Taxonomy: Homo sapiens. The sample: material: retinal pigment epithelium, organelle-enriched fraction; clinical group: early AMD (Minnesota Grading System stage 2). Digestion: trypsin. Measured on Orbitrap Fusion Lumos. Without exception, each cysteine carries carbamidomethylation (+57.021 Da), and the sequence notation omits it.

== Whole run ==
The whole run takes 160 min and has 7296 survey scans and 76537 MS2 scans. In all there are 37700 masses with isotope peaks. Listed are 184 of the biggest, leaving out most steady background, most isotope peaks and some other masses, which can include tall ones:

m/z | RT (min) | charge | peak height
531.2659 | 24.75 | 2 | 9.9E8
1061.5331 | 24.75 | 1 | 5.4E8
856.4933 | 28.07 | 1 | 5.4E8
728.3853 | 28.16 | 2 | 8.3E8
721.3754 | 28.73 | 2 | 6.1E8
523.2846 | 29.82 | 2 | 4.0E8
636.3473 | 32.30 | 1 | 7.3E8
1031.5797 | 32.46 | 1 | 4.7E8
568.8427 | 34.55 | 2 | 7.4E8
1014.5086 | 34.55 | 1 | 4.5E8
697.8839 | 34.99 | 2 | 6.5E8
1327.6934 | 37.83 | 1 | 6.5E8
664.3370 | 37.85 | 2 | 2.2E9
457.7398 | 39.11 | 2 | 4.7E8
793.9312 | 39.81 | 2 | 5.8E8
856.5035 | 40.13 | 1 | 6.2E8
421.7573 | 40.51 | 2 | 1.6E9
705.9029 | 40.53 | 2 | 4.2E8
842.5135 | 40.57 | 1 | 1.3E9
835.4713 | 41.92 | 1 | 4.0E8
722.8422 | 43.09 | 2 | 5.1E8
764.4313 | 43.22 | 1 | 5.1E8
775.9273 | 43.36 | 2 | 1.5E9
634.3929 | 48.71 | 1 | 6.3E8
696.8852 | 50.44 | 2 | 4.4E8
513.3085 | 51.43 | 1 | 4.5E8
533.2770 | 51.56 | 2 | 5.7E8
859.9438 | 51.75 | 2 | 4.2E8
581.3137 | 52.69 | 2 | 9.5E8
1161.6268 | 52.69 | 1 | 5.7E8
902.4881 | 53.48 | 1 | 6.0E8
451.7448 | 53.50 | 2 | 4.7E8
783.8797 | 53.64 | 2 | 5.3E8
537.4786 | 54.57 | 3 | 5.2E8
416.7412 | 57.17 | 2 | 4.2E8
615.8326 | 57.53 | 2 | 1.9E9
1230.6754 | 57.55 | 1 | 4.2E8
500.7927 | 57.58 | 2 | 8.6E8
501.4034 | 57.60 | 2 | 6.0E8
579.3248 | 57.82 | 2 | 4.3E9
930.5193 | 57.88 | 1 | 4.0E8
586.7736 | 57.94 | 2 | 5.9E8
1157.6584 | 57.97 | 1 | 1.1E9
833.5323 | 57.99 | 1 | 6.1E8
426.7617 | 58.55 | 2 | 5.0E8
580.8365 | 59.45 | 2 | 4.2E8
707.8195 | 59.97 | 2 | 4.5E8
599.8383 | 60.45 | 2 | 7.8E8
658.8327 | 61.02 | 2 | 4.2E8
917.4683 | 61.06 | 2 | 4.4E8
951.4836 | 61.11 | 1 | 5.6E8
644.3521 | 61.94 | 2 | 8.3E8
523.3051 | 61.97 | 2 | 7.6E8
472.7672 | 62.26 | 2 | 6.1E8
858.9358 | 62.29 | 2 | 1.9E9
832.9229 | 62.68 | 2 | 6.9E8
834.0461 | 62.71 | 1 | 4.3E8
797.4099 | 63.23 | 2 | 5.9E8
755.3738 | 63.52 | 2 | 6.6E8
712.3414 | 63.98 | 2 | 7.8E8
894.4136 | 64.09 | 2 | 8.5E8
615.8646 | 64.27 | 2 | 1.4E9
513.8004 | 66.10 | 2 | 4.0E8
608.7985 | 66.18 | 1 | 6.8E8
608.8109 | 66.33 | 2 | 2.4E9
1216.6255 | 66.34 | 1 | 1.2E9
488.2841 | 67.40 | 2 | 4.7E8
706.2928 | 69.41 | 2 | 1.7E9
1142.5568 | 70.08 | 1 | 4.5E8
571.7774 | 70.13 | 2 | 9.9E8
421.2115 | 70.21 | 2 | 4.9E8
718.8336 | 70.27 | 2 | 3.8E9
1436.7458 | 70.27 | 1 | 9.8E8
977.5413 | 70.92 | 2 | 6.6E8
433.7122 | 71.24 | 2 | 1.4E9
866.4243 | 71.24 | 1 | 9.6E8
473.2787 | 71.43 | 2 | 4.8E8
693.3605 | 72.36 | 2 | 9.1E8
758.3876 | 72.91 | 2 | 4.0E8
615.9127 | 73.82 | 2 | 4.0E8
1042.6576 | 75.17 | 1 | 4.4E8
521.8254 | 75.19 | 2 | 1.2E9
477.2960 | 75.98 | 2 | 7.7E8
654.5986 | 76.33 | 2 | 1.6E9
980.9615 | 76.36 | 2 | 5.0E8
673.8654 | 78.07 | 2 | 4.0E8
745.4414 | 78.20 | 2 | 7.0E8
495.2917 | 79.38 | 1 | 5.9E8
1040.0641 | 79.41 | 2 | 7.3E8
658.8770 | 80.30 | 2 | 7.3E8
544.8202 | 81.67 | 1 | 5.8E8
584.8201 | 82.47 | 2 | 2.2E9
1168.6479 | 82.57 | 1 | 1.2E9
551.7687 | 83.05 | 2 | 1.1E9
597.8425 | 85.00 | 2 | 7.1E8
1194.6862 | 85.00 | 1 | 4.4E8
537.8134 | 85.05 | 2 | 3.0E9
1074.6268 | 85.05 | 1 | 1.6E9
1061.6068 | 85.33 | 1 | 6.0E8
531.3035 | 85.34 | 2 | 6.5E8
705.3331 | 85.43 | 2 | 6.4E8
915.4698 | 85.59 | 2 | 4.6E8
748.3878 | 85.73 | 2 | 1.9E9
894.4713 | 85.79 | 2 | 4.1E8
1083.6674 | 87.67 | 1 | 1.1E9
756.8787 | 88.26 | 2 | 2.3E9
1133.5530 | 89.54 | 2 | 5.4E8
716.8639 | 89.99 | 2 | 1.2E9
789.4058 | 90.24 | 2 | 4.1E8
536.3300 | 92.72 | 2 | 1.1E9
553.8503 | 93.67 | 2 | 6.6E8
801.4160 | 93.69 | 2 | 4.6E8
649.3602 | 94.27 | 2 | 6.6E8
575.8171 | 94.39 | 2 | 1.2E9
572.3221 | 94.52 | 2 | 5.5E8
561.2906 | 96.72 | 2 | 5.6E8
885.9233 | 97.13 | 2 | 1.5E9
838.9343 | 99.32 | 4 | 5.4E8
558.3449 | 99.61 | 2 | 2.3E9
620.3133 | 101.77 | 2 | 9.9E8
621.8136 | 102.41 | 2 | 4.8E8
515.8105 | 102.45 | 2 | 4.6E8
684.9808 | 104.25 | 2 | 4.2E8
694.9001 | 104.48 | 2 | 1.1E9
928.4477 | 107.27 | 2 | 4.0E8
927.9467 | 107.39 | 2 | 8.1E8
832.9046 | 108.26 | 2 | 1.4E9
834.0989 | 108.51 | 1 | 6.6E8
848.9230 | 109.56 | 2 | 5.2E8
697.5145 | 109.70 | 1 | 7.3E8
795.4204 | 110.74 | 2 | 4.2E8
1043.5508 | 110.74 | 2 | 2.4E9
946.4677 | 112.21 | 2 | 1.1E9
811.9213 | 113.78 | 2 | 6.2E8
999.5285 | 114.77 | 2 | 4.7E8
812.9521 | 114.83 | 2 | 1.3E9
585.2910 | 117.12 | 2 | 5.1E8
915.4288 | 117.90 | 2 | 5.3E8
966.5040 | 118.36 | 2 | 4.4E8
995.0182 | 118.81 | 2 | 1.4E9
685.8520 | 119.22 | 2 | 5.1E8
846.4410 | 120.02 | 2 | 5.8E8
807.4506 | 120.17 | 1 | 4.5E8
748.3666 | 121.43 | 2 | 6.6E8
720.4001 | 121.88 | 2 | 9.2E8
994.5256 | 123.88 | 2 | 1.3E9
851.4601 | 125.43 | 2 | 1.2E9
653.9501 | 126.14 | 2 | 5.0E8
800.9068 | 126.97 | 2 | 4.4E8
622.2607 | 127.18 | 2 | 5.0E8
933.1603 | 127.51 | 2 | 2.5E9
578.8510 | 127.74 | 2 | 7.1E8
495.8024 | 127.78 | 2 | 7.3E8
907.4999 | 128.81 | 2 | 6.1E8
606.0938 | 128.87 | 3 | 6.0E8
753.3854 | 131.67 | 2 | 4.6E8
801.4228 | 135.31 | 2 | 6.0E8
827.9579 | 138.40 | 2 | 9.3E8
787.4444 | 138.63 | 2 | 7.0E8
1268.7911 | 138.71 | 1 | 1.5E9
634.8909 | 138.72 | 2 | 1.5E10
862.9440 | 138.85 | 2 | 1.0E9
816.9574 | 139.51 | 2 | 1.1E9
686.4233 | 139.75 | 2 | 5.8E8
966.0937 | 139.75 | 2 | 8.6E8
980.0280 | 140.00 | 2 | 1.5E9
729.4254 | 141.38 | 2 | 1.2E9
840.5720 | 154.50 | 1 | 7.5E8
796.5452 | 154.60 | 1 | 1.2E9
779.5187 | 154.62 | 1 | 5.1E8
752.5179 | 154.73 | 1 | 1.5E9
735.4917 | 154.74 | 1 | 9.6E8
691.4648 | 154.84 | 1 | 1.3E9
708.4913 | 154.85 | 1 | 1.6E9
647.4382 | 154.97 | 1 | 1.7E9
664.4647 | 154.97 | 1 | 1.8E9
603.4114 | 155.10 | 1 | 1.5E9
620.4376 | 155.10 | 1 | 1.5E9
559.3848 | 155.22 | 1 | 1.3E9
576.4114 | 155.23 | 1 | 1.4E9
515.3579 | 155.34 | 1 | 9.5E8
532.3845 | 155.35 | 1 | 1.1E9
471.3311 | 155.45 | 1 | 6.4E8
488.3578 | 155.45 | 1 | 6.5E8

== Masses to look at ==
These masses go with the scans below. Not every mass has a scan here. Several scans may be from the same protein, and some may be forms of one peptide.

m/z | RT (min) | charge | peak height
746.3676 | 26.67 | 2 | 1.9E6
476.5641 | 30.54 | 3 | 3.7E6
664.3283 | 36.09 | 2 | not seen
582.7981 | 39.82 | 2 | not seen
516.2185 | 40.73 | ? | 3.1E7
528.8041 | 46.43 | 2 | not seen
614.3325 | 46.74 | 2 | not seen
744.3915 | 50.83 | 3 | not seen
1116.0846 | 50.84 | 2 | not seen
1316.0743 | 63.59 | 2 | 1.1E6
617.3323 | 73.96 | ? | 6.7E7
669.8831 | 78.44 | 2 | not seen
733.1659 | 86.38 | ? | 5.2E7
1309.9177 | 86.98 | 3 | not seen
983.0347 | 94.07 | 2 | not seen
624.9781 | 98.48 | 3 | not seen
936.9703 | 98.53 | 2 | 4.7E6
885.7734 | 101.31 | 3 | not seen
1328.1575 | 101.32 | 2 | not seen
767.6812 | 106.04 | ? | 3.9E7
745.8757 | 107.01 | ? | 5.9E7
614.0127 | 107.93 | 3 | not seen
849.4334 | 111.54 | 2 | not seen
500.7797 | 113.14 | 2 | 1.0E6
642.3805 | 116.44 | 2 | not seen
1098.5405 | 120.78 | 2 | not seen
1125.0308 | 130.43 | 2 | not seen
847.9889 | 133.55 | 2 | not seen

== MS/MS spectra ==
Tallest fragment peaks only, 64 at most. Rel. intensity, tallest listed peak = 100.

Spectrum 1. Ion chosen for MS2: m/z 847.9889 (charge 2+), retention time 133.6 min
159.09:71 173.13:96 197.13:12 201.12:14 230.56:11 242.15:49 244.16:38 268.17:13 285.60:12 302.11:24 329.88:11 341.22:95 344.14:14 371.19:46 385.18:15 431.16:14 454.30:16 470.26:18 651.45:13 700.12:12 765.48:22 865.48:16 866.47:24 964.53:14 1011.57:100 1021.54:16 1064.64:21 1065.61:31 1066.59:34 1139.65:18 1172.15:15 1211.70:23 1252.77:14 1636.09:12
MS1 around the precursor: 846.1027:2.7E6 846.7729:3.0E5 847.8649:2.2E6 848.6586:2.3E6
Top candidate: LQELFGLEPTIIPPK (prob. 99%)
Annotated peaks:
244.16  y2
341.22  y3
454.30  y4
765.48  y7
1064.64  y10
1211.70  y11
242.15  b2
371.19  b3

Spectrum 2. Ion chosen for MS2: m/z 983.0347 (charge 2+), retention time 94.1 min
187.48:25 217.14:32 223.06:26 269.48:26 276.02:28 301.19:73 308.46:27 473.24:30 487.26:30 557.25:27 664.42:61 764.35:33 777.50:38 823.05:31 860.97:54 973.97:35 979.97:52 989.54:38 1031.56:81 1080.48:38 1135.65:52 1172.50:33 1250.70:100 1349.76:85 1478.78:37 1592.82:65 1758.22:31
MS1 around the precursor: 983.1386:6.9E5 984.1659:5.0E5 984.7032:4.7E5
Top candidate: MIKNEVDMQVLHLLGPK (prob. 99%)
Annotated peaks:
301.19  y3
664.42  y6
777.50  y7
1135.65  y10
1250.70  y11
1349.76  y12
1478.78  y13
1592.82  y14
860.97  y15++
487.26  b4
217.14  a2

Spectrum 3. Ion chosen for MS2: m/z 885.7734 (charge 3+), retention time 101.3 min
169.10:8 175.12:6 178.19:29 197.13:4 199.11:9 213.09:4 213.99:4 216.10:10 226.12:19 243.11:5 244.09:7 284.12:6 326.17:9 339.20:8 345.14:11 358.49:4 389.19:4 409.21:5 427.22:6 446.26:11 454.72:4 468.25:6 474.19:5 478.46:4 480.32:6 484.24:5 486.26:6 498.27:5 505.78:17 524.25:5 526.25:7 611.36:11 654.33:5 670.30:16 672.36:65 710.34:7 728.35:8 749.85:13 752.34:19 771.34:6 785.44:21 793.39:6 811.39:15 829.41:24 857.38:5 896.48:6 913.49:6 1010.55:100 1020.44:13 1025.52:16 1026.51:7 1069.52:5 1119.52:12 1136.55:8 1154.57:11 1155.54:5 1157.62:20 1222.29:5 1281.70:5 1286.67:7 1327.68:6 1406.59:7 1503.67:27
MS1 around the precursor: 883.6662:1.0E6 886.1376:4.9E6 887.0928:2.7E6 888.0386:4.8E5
Top candidate: TPTSVNQTPVETNEFPQLPEGLEK (prob. 99%)
Annotated peaks:
446.26  y4
672.36  y6
785.44  y7
913.49  y8
1010.55  y9
505.78  y9++
1157.62  y10
1286.67  y11
199.11  b2
486.26  b5
728.35  b7
829.41  b8
1025.52  b10
1154.57  b11
896.48  y8-NH3
468.25  b5-H2O
710.34  b7-H2O
811.39  b8-H2O
1136.55  b11-H2O
197.13  PV internal
216.10  TN internal
226.12  PQ internal
243.11  NQ internal
244.09  NE internal
284.12  PEG internal
326.17  PVE internal
339.20  PQL internal
345.14  ETN internal
427.22  TPVE internal
526.25  PEGLE internal
670.30  PVETNE internal

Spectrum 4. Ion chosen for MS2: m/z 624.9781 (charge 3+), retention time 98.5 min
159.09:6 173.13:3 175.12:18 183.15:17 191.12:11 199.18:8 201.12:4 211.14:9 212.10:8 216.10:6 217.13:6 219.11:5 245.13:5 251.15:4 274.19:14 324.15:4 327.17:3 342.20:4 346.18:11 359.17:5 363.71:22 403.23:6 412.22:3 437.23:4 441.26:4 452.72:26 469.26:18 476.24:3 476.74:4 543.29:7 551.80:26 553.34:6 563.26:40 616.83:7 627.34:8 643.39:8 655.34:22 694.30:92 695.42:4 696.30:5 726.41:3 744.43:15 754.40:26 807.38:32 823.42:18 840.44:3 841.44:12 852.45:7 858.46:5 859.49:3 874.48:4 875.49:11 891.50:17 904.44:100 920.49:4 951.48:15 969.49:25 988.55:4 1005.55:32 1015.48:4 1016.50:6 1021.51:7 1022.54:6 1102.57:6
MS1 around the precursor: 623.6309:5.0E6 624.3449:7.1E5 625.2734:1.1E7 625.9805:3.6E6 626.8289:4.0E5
Top candidate: AFIHWVSQPLMCEVR (prob. 99%)
Annotated peaks:
175.12  y1
274.19  y2
403.23  y3
563.26  y4
694.30  y5
807.38  y6
904.44  y7
452.72  y7++
219.11  b2
469.26  b4
655.34  b5
754.40  b6
841.44  b7
969.49  b8
823.42  b7-H2O
412.22  b7-H2O++
951.48  b8-H2O
476.24  b8-H2O++
476.74  b8-NH3++
191.12  a2
441.26  a4
627.34  a5
726.41  a6
183.15  PL-CO internal
211.14  PL internal
216.10  SQ internal
251.15  IH internal
324.15  HW internal
437.23  IHW internal
159.09  imm. W
Another precursor seems to contribute: FPNFTNQLLR (2+), giving b2 245.13, b3 359.17, y5 643.39, y6 744.43, y7 891.50, y8 1005.55

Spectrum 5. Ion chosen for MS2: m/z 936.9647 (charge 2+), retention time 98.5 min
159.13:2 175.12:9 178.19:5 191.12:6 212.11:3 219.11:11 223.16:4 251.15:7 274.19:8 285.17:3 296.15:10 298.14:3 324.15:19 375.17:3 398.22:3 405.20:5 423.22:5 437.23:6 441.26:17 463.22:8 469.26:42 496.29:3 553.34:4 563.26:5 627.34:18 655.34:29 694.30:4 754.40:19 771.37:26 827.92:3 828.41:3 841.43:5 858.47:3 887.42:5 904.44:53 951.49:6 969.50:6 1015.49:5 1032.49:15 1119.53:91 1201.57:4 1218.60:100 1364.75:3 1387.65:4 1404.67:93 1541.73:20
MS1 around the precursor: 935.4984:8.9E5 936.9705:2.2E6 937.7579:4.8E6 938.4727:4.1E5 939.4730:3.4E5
The same neutral mass as scan 4, in a different charge state and at about the same time. The peaks in common include scan 4's b6, b7, b8, y1, y2, y4, y5 and y7.
Top candidate: AFIHWVSQPLMCEVR (prob. 99%)
Annotated peaks:
175.12  y1
274.19  y2
563.26  y4
694.30  y5
904.44  y7
1032.49  y8
1119.53  y9
1218.60  y10
1404.67  y11
1541.73  y12
771.37  y12++
219.11  b2
469.26  b4
655.34  b5
754.40  b6
841.43  b7
969.50  b8
1201.57  y10-NH3
1387.65  y11-NH3
951.49  b8-H2O
191.12  a2
441.26  a4
627.34  a5
223.16  IH-CO internal
251.15  IH internal
296.15  HW-CO internal
324.15  HW internal
398.22  FIH internal
423.22  HWV internal
437.23  IHW internal

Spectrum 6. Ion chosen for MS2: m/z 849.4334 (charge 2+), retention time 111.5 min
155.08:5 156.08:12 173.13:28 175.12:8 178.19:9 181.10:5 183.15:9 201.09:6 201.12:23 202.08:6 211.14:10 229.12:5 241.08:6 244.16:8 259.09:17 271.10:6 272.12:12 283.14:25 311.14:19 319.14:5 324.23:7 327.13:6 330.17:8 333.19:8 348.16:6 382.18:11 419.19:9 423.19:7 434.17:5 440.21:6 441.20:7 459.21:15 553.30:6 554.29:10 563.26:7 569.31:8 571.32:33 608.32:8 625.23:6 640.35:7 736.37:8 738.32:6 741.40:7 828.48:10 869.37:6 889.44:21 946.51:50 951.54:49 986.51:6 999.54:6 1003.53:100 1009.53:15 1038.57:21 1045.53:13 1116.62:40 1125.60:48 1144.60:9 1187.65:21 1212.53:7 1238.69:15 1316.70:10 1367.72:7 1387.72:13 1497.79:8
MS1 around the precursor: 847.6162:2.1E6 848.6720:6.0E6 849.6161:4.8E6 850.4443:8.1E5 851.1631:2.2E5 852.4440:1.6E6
Top candidate: YFAEALGPLQSFQAR (prob. 99%)
Annotated peaks:
175.12  y1
608.32  y5
736.37  y6
946.51  y8
1003.53  y9
1116.62  y10
1187.65  y11
1316.70  y12
1387.72  y13
311.14  b2
382.18  b3
986.51  y9-NH3
283.14  a2
272.12  AEA internal
348.16  FAE internal
419.19  FAEA internal

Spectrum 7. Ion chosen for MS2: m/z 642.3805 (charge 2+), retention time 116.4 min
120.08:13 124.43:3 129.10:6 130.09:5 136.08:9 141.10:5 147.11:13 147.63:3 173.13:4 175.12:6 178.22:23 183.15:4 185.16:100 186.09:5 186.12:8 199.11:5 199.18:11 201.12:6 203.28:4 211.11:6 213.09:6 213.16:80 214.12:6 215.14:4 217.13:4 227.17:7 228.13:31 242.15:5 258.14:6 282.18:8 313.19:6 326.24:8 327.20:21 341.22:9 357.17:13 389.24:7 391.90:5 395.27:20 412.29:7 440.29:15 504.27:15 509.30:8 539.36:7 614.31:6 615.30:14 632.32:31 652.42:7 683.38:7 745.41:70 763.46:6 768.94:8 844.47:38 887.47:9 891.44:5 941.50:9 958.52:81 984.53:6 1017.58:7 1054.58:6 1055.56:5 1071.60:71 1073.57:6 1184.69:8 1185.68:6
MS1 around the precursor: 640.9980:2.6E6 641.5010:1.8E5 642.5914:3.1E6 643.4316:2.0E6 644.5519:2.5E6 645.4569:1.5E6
Top candidate: VLLNVIQDLEK (prob. 99%)
Annotated peaks:
147.11  y1
389.24  y3
504.27  y4
632.32  y5
745.41  y6
844.47  y7
958.52  y8
1071.60  y9
1184.69  y10
213.16  b2
326.24  b3
440.29  b4
539.36  b5
129.10  y1-H2O
130.09  y1-NH3
258.14  y2-H2O
614.31  y5-H2O
615.30  y5-NH3
941.50  y8-NH3
1054.58  y9-NH3
763.46  b7-NH3
185.16  a2
412.29  a4
186.12  NV-CO internal
199.18  LL-CO internal
214.12  NV internal
227.17  LL internal
228.13  LN internal
242.15  IQ internal
327.20  LNV internal
341.22  LLN internal
357.17  IQD internal

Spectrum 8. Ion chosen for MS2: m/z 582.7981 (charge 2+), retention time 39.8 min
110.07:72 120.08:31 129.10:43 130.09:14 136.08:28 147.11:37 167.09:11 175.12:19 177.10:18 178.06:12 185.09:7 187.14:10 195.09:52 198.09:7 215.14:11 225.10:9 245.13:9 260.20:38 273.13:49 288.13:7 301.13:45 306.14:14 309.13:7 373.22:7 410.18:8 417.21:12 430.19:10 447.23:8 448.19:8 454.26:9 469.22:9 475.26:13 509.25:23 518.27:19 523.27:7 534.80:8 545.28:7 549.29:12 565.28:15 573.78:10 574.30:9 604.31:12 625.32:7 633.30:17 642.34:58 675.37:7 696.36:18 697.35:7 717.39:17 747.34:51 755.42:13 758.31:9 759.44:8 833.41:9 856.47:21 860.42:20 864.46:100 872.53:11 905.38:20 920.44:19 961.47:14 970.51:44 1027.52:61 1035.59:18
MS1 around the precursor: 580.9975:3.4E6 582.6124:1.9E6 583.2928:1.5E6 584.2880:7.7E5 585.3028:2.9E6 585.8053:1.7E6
Top candidate: GHNTLPSPWR (prob. 99%)
Annotated peaks:
175.12  y1
545.28  y4
642.34  y5
755.42  y6
856.47  y7
970.51  y8
195.09  b2
309.13  b3
410.18  b4
523.27  b5
167.09  a2
573.78  precursor-H2O++
110.07  imm. H
Another precursor seems to contribute: HYFIEVNSR (2+), giving b2 301.13, b3 448.19, y4 475.26, y5 604.31, y6 717.39, y7 864.46, y8 1027.52

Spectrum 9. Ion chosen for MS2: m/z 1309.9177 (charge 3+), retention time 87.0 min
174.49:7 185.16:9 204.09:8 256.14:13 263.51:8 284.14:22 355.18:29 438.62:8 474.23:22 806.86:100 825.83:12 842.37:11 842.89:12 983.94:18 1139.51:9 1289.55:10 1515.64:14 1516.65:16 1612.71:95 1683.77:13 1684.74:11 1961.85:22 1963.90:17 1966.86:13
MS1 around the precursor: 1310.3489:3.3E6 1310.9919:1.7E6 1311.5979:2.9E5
Top candidate: VIPLAQDHEDENEEGGEVPWAPPEGSEAAEEAAPSDR (prob. 60%); else something unlisted (prob. 40%)
Annotated peaks:
474.23  y4
1289.55  y13
1515.64  y15
1612.71  y16
806.86  y16++
1683.77  y17
842.37  y17++
1966.86  y19
983.94  y19++
1961.85  b18
185.16  a2
256.14  PW-CO internal
284.14  PW internal
355.18  PWA internal
1516.65  y15 isotope

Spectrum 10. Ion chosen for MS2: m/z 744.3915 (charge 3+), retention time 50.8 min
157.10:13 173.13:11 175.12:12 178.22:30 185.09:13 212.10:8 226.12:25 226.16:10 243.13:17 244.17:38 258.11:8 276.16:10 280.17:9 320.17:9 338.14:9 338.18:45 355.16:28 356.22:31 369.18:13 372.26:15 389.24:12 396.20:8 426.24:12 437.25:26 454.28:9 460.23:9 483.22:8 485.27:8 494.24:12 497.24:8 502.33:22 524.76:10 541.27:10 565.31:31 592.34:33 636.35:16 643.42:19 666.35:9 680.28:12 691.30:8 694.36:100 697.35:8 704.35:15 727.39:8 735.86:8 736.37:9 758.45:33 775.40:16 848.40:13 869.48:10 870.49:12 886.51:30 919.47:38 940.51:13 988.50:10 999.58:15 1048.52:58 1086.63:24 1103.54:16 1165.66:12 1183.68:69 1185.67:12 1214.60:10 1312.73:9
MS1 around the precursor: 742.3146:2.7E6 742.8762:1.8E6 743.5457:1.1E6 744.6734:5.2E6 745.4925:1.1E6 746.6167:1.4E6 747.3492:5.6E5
Top candidate: SIHVQEPQEPSLQDASLKPK (prob. 99%)
Annotated peaks:
244.17  y2
372.26  y3
643.42  y6
758.45  y7
886.51  y8
999.58  y9
1086.63  y10
1183.68  y11
592.34  y11++
1312.73  y12
338.18  b3
437.25  b4
565.31  b5
694.36  b6
396.20  b7++
919.47  b8
460.23  b8++
1048.52  b9
524.76  b9++
226.16  y2-H2O
869.48  y8-NH3
1165.66  y11-H2O
320.17  b3-H2O
1214.60  b11-H2O
173.13  a2
157.10  PS-CO internal
185.09  PS internal
226.12  PQ internal
258.11  QE internal
355.16  QEP internal
426.24  PSLQ internal
483.22  QEPQ internal
494.24  HVQE internal

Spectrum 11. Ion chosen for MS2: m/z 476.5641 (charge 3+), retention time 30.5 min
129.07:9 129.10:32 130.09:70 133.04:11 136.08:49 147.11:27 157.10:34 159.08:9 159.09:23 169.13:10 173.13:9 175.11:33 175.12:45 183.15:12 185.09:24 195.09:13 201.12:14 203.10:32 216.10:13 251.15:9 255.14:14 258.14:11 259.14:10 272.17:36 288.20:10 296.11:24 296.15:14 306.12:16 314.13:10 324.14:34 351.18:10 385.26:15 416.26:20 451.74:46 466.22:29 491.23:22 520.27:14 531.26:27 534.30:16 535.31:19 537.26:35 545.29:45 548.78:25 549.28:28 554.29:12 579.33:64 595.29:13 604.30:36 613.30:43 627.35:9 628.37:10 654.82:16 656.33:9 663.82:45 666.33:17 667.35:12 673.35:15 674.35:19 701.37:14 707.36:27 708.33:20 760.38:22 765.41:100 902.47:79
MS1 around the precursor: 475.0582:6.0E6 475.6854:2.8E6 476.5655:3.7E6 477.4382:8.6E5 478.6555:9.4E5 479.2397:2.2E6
Top candidate: TTEGHHWYQLR (prob. 99%)
Annotated peaks:
175.12  y1
288.20  y2
416.26  y3
579.33  y4
765.41  y5
902.47  y6
451.74  y6++
520.27  y7++
548.78  y8++
613.30  y9++
663.82  y10++
203.10  b2
604.30  y9-H2O++
654.82  y10-H2O++
185.09  b2-H2O
314.13  b3-H2O
175.11  a2
195.09  GH internal
136.08  imm. Y
159.09  imm. W
549.28  y8++ isotope

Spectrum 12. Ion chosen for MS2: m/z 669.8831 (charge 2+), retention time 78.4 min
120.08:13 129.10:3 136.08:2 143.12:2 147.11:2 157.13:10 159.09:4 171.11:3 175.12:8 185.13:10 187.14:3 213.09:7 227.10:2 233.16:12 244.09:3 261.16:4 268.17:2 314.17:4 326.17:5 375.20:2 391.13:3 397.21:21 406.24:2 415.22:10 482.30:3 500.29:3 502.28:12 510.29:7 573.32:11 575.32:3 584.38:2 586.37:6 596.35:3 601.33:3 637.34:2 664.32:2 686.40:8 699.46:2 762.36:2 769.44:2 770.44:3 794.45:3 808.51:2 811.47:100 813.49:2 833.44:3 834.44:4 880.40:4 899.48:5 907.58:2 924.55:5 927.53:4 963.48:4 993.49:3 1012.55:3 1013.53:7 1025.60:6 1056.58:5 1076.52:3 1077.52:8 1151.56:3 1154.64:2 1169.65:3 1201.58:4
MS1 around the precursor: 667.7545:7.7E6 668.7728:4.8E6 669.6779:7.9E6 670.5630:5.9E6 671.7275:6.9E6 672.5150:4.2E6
Top candidate: ALETIPITPVER (prob. 99%)
Annotated peaks:
175.12  y1
601.33  y5
811.47  y7
406.24  y7++
924.55  y8
1025.60  y9
1154.64  y10
185.13  b2
314.17  b3
415.22  b4
794.45  y7-NH3
397.21  b4-H2O
510.29  b5-H2O
157.13  a2
326.17  PVE internal
Another precursor seems to contribute: FLNEM[Oxidation]IAPVMR (2+), giving b2 261.16, b3 375.20, y4 502.28, y5 573.32, y6 686.40, y7 833.44, y9 1076.52

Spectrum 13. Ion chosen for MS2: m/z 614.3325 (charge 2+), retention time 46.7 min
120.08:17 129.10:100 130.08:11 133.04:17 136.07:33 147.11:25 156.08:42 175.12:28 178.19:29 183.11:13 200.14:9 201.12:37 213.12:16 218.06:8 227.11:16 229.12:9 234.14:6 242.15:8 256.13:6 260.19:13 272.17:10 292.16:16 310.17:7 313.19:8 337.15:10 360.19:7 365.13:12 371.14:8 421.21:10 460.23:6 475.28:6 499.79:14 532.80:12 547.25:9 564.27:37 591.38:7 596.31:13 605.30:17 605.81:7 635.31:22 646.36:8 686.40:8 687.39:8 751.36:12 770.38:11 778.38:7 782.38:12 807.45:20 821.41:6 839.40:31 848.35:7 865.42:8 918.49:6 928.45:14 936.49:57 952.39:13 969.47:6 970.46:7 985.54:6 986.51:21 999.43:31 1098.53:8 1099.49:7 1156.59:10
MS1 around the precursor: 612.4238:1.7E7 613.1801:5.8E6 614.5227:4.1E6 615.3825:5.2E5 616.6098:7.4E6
Top candidate: YKESEALFLK (prob. 99%)
Annotated peaks:
147.11  y1
260.19  y2
591.38  y5
807.45  y7
936.49  y8
532.80  y9++
292.16  b2
421.21  b3
821.41  b7
129.10  y1-H2O
130.08  y1-NH3
918.49  y8-H2O
460.23  y8-NH3++
605.81  precursor-NH3++
120.08  imm. F
136.07  imm. Y
Another precursor seems to contribute: EVCGFAPYER (2+), giving y1 175.12, b2 229.12, y4 564.27, y5 635.31, y6 782.38, y7 839.40, y8 999.43

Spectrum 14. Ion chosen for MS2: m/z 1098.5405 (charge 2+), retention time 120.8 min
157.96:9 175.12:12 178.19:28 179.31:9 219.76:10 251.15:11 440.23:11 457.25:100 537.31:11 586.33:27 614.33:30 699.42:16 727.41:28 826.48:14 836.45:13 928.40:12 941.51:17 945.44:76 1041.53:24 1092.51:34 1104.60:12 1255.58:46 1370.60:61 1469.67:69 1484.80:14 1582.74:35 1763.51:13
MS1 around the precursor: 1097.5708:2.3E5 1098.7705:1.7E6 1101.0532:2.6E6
Top candidate: ILYSHLVDYFPEFDGPQR (prob. 90%)
Annotated peaks:
175.12  y1
457.25  y4
945.44  y8
1092.51  y9
1255.58  y10
1370.60  y11
1469.67  y12
1582.74  y13
614.33  b5
727.41  b6
826.48  b7
941.51  b8
440.23  y4-NH3
586.33  a5
699.42  a6
251.15  HL internal

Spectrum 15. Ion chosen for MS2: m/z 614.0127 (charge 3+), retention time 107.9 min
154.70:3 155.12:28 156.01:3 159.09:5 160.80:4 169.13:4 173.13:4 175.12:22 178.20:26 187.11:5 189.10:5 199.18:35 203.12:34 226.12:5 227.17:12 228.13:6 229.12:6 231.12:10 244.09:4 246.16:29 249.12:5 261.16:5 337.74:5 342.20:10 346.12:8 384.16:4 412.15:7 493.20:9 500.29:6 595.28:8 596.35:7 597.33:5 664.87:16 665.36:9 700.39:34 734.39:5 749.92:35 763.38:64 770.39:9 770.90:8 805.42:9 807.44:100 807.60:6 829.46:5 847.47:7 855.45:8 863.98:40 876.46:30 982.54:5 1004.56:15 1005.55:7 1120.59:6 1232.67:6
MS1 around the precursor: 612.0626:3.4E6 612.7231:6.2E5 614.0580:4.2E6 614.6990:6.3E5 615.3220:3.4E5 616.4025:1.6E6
Top candidate: ILDVASLEVLNEVNRR (prob. 90%)
Annotated peaks:
175.12  y1
500.29  y8++
664.87  y11++
700.39  y12++
749.92  y13++
807.44  y14++
863.98  y15++
227.17  b2
342.20  b3
770.39  y6-NH3
982.54  y8-NH3
199.18  a2
228.13  LN internal
244.09  NE internal

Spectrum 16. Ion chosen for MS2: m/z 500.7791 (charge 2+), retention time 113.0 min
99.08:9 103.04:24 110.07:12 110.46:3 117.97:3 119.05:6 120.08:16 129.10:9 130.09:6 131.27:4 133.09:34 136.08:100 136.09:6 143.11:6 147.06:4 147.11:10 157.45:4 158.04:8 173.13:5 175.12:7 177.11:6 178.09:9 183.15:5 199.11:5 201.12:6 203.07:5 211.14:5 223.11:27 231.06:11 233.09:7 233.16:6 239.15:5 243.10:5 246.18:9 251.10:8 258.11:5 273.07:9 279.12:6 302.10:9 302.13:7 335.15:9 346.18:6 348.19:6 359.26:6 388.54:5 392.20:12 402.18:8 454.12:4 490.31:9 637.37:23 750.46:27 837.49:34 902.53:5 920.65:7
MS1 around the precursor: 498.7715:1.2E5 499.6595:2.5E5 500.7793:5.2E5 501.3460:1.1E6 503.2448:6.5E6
Top candidate: YSLFMLVK (prob. 99%)
Annotated peaks:
147.11  y1
246.18  y2
359.26  y3
490.31  y4
637.37  y5
750.46  y6
837.49  y7
251.10  b2
129.10  y1-H2O
130.09  y1-NH3
233.09  b2-H2O
346.18  b3-H2O
223.11  a2
173.13  SL-CO internal
201.12  SL internal
279.12  FM internal
348.19  SLF internal
392.20  LFM internal
120.08  imm. F
136.08  imm. Y

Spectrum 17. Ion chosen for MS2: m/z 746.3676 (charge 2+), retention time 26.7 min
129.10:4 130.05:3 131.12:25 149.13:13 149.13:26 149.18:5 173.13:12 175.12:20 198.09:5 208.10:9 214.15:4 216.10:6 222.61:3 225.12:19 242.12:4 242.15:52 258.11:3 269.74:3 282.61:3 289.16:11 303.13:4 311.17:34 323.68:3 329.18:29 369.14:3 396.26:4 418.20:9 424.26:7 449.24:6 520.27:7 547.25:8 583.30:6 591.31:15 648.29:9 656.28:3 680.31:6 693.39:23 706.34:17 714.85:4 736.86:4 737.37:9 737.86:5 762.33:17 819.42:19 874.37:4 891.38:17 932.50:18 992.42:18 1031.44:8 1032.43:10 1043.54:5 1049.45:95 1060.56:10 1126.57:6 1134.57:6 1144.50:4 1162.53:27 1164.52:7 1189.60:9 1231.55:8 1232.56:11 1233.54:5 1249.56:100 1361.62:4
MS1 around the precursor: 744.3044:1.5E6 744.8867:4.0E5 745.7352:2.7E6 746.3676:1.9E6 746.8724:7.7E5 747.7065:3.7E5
Top candidate: SSQEQLLDAAHHR (prob. 99%)
Annotated peaks:
175.12  y1
449.24  y3
520.27  y4
591.31  y5
706.34  y6
819.42  y7
932.50  y8
1060.56  y9
1189.60  y10
303.13  b3
1043.54  y9-NH3
656.28  b6-NH3
1162.53  b11-H2O
737.37  precursor-H2O++
737.86  precursor-NH3++
258.11  DAA internal

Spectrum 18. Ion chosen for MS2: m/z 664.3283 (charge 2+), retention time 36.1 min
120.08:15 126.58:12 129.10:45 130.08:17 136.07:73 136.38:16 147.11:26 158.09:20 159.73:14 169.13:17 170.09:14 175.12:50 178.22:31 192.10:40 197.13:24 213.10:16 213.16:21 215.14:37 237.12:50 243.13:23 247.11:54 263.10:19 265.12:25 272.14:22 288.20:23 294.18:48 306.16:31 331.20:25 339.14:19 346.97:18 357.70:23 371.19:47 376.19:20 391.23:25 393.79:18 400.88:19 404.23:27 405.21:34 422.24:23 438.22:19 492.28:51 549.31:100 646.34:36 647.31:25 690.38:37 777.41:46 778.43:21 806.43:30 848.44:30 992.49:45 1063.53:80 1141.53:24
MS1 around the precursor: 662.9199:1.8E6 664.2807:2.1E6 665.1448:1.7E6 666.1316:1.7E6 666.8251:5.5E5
Top candidate: YTAGSASPTPTFK (prob. 99%)
Annotated peaks:
147.11  y1
294.18  y2
492.28  y4
690.38  y6
777.41  y7
848.44  y8
992.49  y10
1063.53  y11
265.12  b2
129.10  y1-H2O
130.08  y1-NH3
247.11  b2-H2O
237.12  a2
120.08  imm. F
136.07  imm. Y

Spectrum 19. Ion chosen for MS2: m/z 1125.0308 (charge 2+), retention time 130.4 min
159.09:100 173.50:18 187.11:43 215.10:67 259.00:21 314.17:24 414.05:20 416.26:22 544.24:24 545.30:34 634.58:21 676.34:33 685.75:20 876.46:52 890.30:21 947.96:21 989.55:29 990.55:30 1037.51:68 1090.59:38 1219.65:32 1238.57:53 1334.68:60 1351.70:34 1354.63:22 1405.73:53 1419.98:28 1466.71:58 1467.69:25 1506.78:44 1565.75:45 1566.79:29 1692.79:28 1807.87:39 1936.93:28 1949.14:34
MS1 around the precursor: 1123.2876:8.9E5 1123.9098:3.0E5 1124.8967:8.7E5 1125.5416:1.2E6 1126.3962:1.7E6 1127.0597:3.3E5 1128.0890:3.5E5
Top candidate: DVVENGETADQ[Deamidated]TLSLMEQLR (prob. 95%)
Annotated peaks:
416.26  y3
545.30  y4
676.34  y5
876.46  y7
989.55  y8
1090.59  y9
1219.65  y10
1334.68  y11
1405.73  y12
1692.79  y15
215.10  b2
314.17  b3
187.11  a2
990.55  y8 isotope

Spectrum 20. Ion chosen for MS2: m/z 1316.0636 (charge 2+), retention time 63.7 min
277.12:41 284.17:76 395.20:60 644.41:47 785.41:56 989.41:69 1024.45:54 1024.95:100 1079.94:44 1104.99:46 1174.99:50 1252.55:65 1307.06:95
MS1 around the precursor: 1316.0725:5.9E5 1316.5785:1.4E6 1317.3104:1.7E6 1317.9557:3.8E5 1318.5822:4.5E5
Top candidate: EFFCPEHSECICHICLVEHK (prob. 60%); else something unlisted (prob. 40%)
Annotated peaks:
284.17  y2
785.41  y6
1024.45  y16++
277.12  b2
395.20  y3-H2O
1307.06  precursor-H2O++
1024.95  y16++ isotope

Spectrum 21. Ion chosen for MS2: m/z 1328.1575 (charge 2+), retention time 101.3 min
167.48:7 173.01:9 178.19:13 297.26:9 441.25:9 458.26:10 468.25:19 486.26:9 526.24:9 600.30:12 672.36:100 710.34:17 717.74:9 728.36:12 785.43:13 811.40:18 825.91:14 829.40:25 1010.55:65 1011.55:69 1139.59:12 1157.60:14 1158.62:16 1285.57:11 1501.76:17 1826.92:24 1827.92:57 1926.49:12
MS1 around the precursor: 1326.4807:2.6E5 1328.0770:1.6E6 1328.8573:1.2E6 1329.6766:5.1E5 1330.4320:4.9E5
Same neutral mass as scan 3, at another charge and at about the same time. Recurring here: that scan's b5, b7, b8, y6, y7, y9 and y10.
Top candidate: TPTSVNQTPVETNEFPQLPEGLEK (prob. 90%)
Annotated peaks:
672.36  y6
785.43  y7
1010.55  y9
1157.60  y10
1501.76  y13
1826.92  y16
486.26  b5
600.30  b6
728.36  b7
829.40  b8
468.25  b5-H2O
710.34  b7-H2O
811.40  b8-H2O
1011.55  y9 isotope

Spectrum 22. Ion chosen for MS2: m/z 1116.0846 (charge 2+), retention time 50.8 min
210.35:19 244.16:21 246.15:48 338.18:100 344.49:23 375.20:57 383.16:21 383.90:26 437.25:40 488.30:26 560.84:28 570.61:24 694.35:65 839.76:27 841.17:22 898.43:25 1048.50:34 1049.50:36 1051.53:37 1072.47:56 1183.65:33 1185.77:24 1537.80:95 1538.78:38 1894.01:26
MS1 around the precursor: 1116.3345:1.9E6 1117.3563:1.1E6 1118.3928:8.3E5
Same neutral mass as scan 10, at another charge and at about the same time. Recurring here: that scan's b3, b4, b6, b9 and y2.
Top candidate: SIHVQEPQEPSLQDASLKPK (prob. 90%)
Annotated peaks:
244.16  y2
1183.65  y11
1537.80  y14
1894.01  y17
338.18  b3
437.25  b4
694.35  b6
1048.50  b9
1049.50  b9 isotope

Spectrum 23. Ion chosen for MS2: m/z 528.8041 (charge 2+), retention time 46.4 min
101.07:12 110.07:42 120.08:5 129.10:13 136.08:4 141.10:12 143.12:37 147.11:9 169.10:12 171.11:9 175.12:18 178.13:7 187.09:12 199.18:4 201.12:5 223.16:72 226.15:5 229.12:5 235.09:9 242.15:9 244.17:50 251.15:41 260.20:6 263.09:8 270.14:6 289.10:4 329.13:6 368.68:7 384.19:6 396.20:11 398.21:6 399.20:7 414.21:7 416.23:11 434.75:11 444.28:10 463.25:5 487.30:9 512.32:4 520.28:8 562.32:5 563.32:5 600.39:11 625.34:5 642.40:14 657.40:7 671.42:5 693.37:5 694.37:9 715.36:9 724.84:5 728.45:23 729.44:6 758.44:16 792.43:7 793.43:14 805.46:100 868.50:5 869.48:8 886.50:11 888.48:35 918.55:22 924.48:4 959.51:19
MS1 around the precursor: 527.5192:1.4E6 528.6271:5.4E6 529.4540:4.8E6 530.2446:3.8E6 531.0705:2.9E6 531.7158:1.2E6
Top candidate: GLQTNVSIPK (prob. 99%)
Annotated peaks:
147.11  y1
244.17  y2
444.28  y4
657.40  y6
758.44  y7
886.50  y8
171.11  b2
129.10  y1-H2O
226.15  y2-H2O
868.50  y8-H2O
434.75  y8-H2O++
143.12  a2
101.07  imm. Q
Another precursor seems to contribute: HIYLLPSGR (2+), giving y1 175.12, b2 251.15, b3 414.21, y4 416.23, y6 642.40, y7 805.46, y8 918.55

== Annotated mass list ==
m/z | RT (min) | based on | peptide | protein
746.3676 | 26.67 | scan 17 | SSQEQLLDAAHHR | BLTP1
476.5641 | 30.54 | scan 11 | TTEGHHWYQLR | CYP27A1
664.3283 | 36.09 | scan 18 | YTAGSASPTPTFK | BLTP1
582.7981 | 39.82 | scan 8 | GHNTLPSPWR | QARS1
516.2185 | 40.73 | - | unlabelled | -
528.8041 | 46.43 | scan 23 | GLQTNVSIPK | BLTP1
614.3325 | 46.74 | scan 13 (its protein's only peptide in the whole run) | YKESEALFLK | TMTC4 (rests on one peptide)
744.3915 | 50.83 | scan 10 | SIHVQEPQEPSLQDASLKPK | BLTP1
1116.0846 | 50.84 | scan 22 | SIHVQEPQEPSLQDASLKPK | BLTP1
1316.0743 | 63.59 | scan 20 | EFFCPEHSECICHICLVEHK (uncertain) | TRIM25, if the peptide is right
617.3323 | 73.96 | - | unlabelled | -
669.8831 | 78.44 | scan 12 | ALETIPITPVER | BLTP1
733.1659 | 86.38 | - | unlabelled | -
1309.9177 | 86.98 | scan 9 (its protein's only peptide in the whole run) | VIPLAQDHEDENEEGGEVPWAPPEGSEAAEEAAPSDR (uncertain) | KIF1C, if the peptide is right (rests on one peptide)
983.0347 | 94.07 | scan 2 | MIKNEVDMQVLHLLGPK | QARS1
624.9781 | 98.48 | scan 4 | AFIHWVSQPLMCEVR | QARS1
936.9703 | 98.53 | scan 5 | AFIHWVSQPLMCEVR | QARS1
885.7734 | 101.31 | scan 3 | TPTSVNQTPVETNEFPQLPEGLEK | BLTP1
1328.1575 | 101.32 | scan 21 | TPTSVNQTPVETNEFPQLPEGLEK | BLTP1
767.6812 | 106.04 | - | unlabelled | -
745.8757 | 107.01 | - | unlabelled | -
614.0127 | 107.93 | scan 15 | ILDVASLEVLNEVNRR | GCN1
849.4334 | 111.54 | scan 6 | YFAEALGPLQSFQAR | SULT1A1 (or a close relative)
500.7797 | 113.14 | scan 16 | YSLFMLVK | BLTP1
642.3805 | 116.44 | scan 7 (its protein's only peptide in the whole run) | VLLNVIQDLEK | INSYN2B (rests on one peptide)
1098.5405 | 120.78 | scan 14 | ILYSHLVDYFPEFDGPQR | GNA11
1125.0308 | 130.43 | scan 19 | DVVENGETADQ[Deamidated]TLSLMEQLR | QARS1
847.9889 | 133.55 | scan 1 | LQELFGLEPTIIPPK | BLTP1

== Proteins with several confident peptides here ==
- Scans 1, 3, 10, 12, 16, 17, 18, 21, 22 and 23: 8 peptides of Bridge-like lipid transfer protein family member 1 (BLTP1, Q2LD37). These scans cover residues 148-162, 602-609, 1719-1728, 2597-2609, 2950-2973, 3989-4000, 4612-4624 and 4821-4840 of its 5005 residues.
- Scans 2, 4, 5, 8 and 19: 4 peptides of Glutamine--tRNA ligase (QARS1, P47897). These scans cover residues 164-180, 206-225, 367-376 and 676-690 of its 775 residues.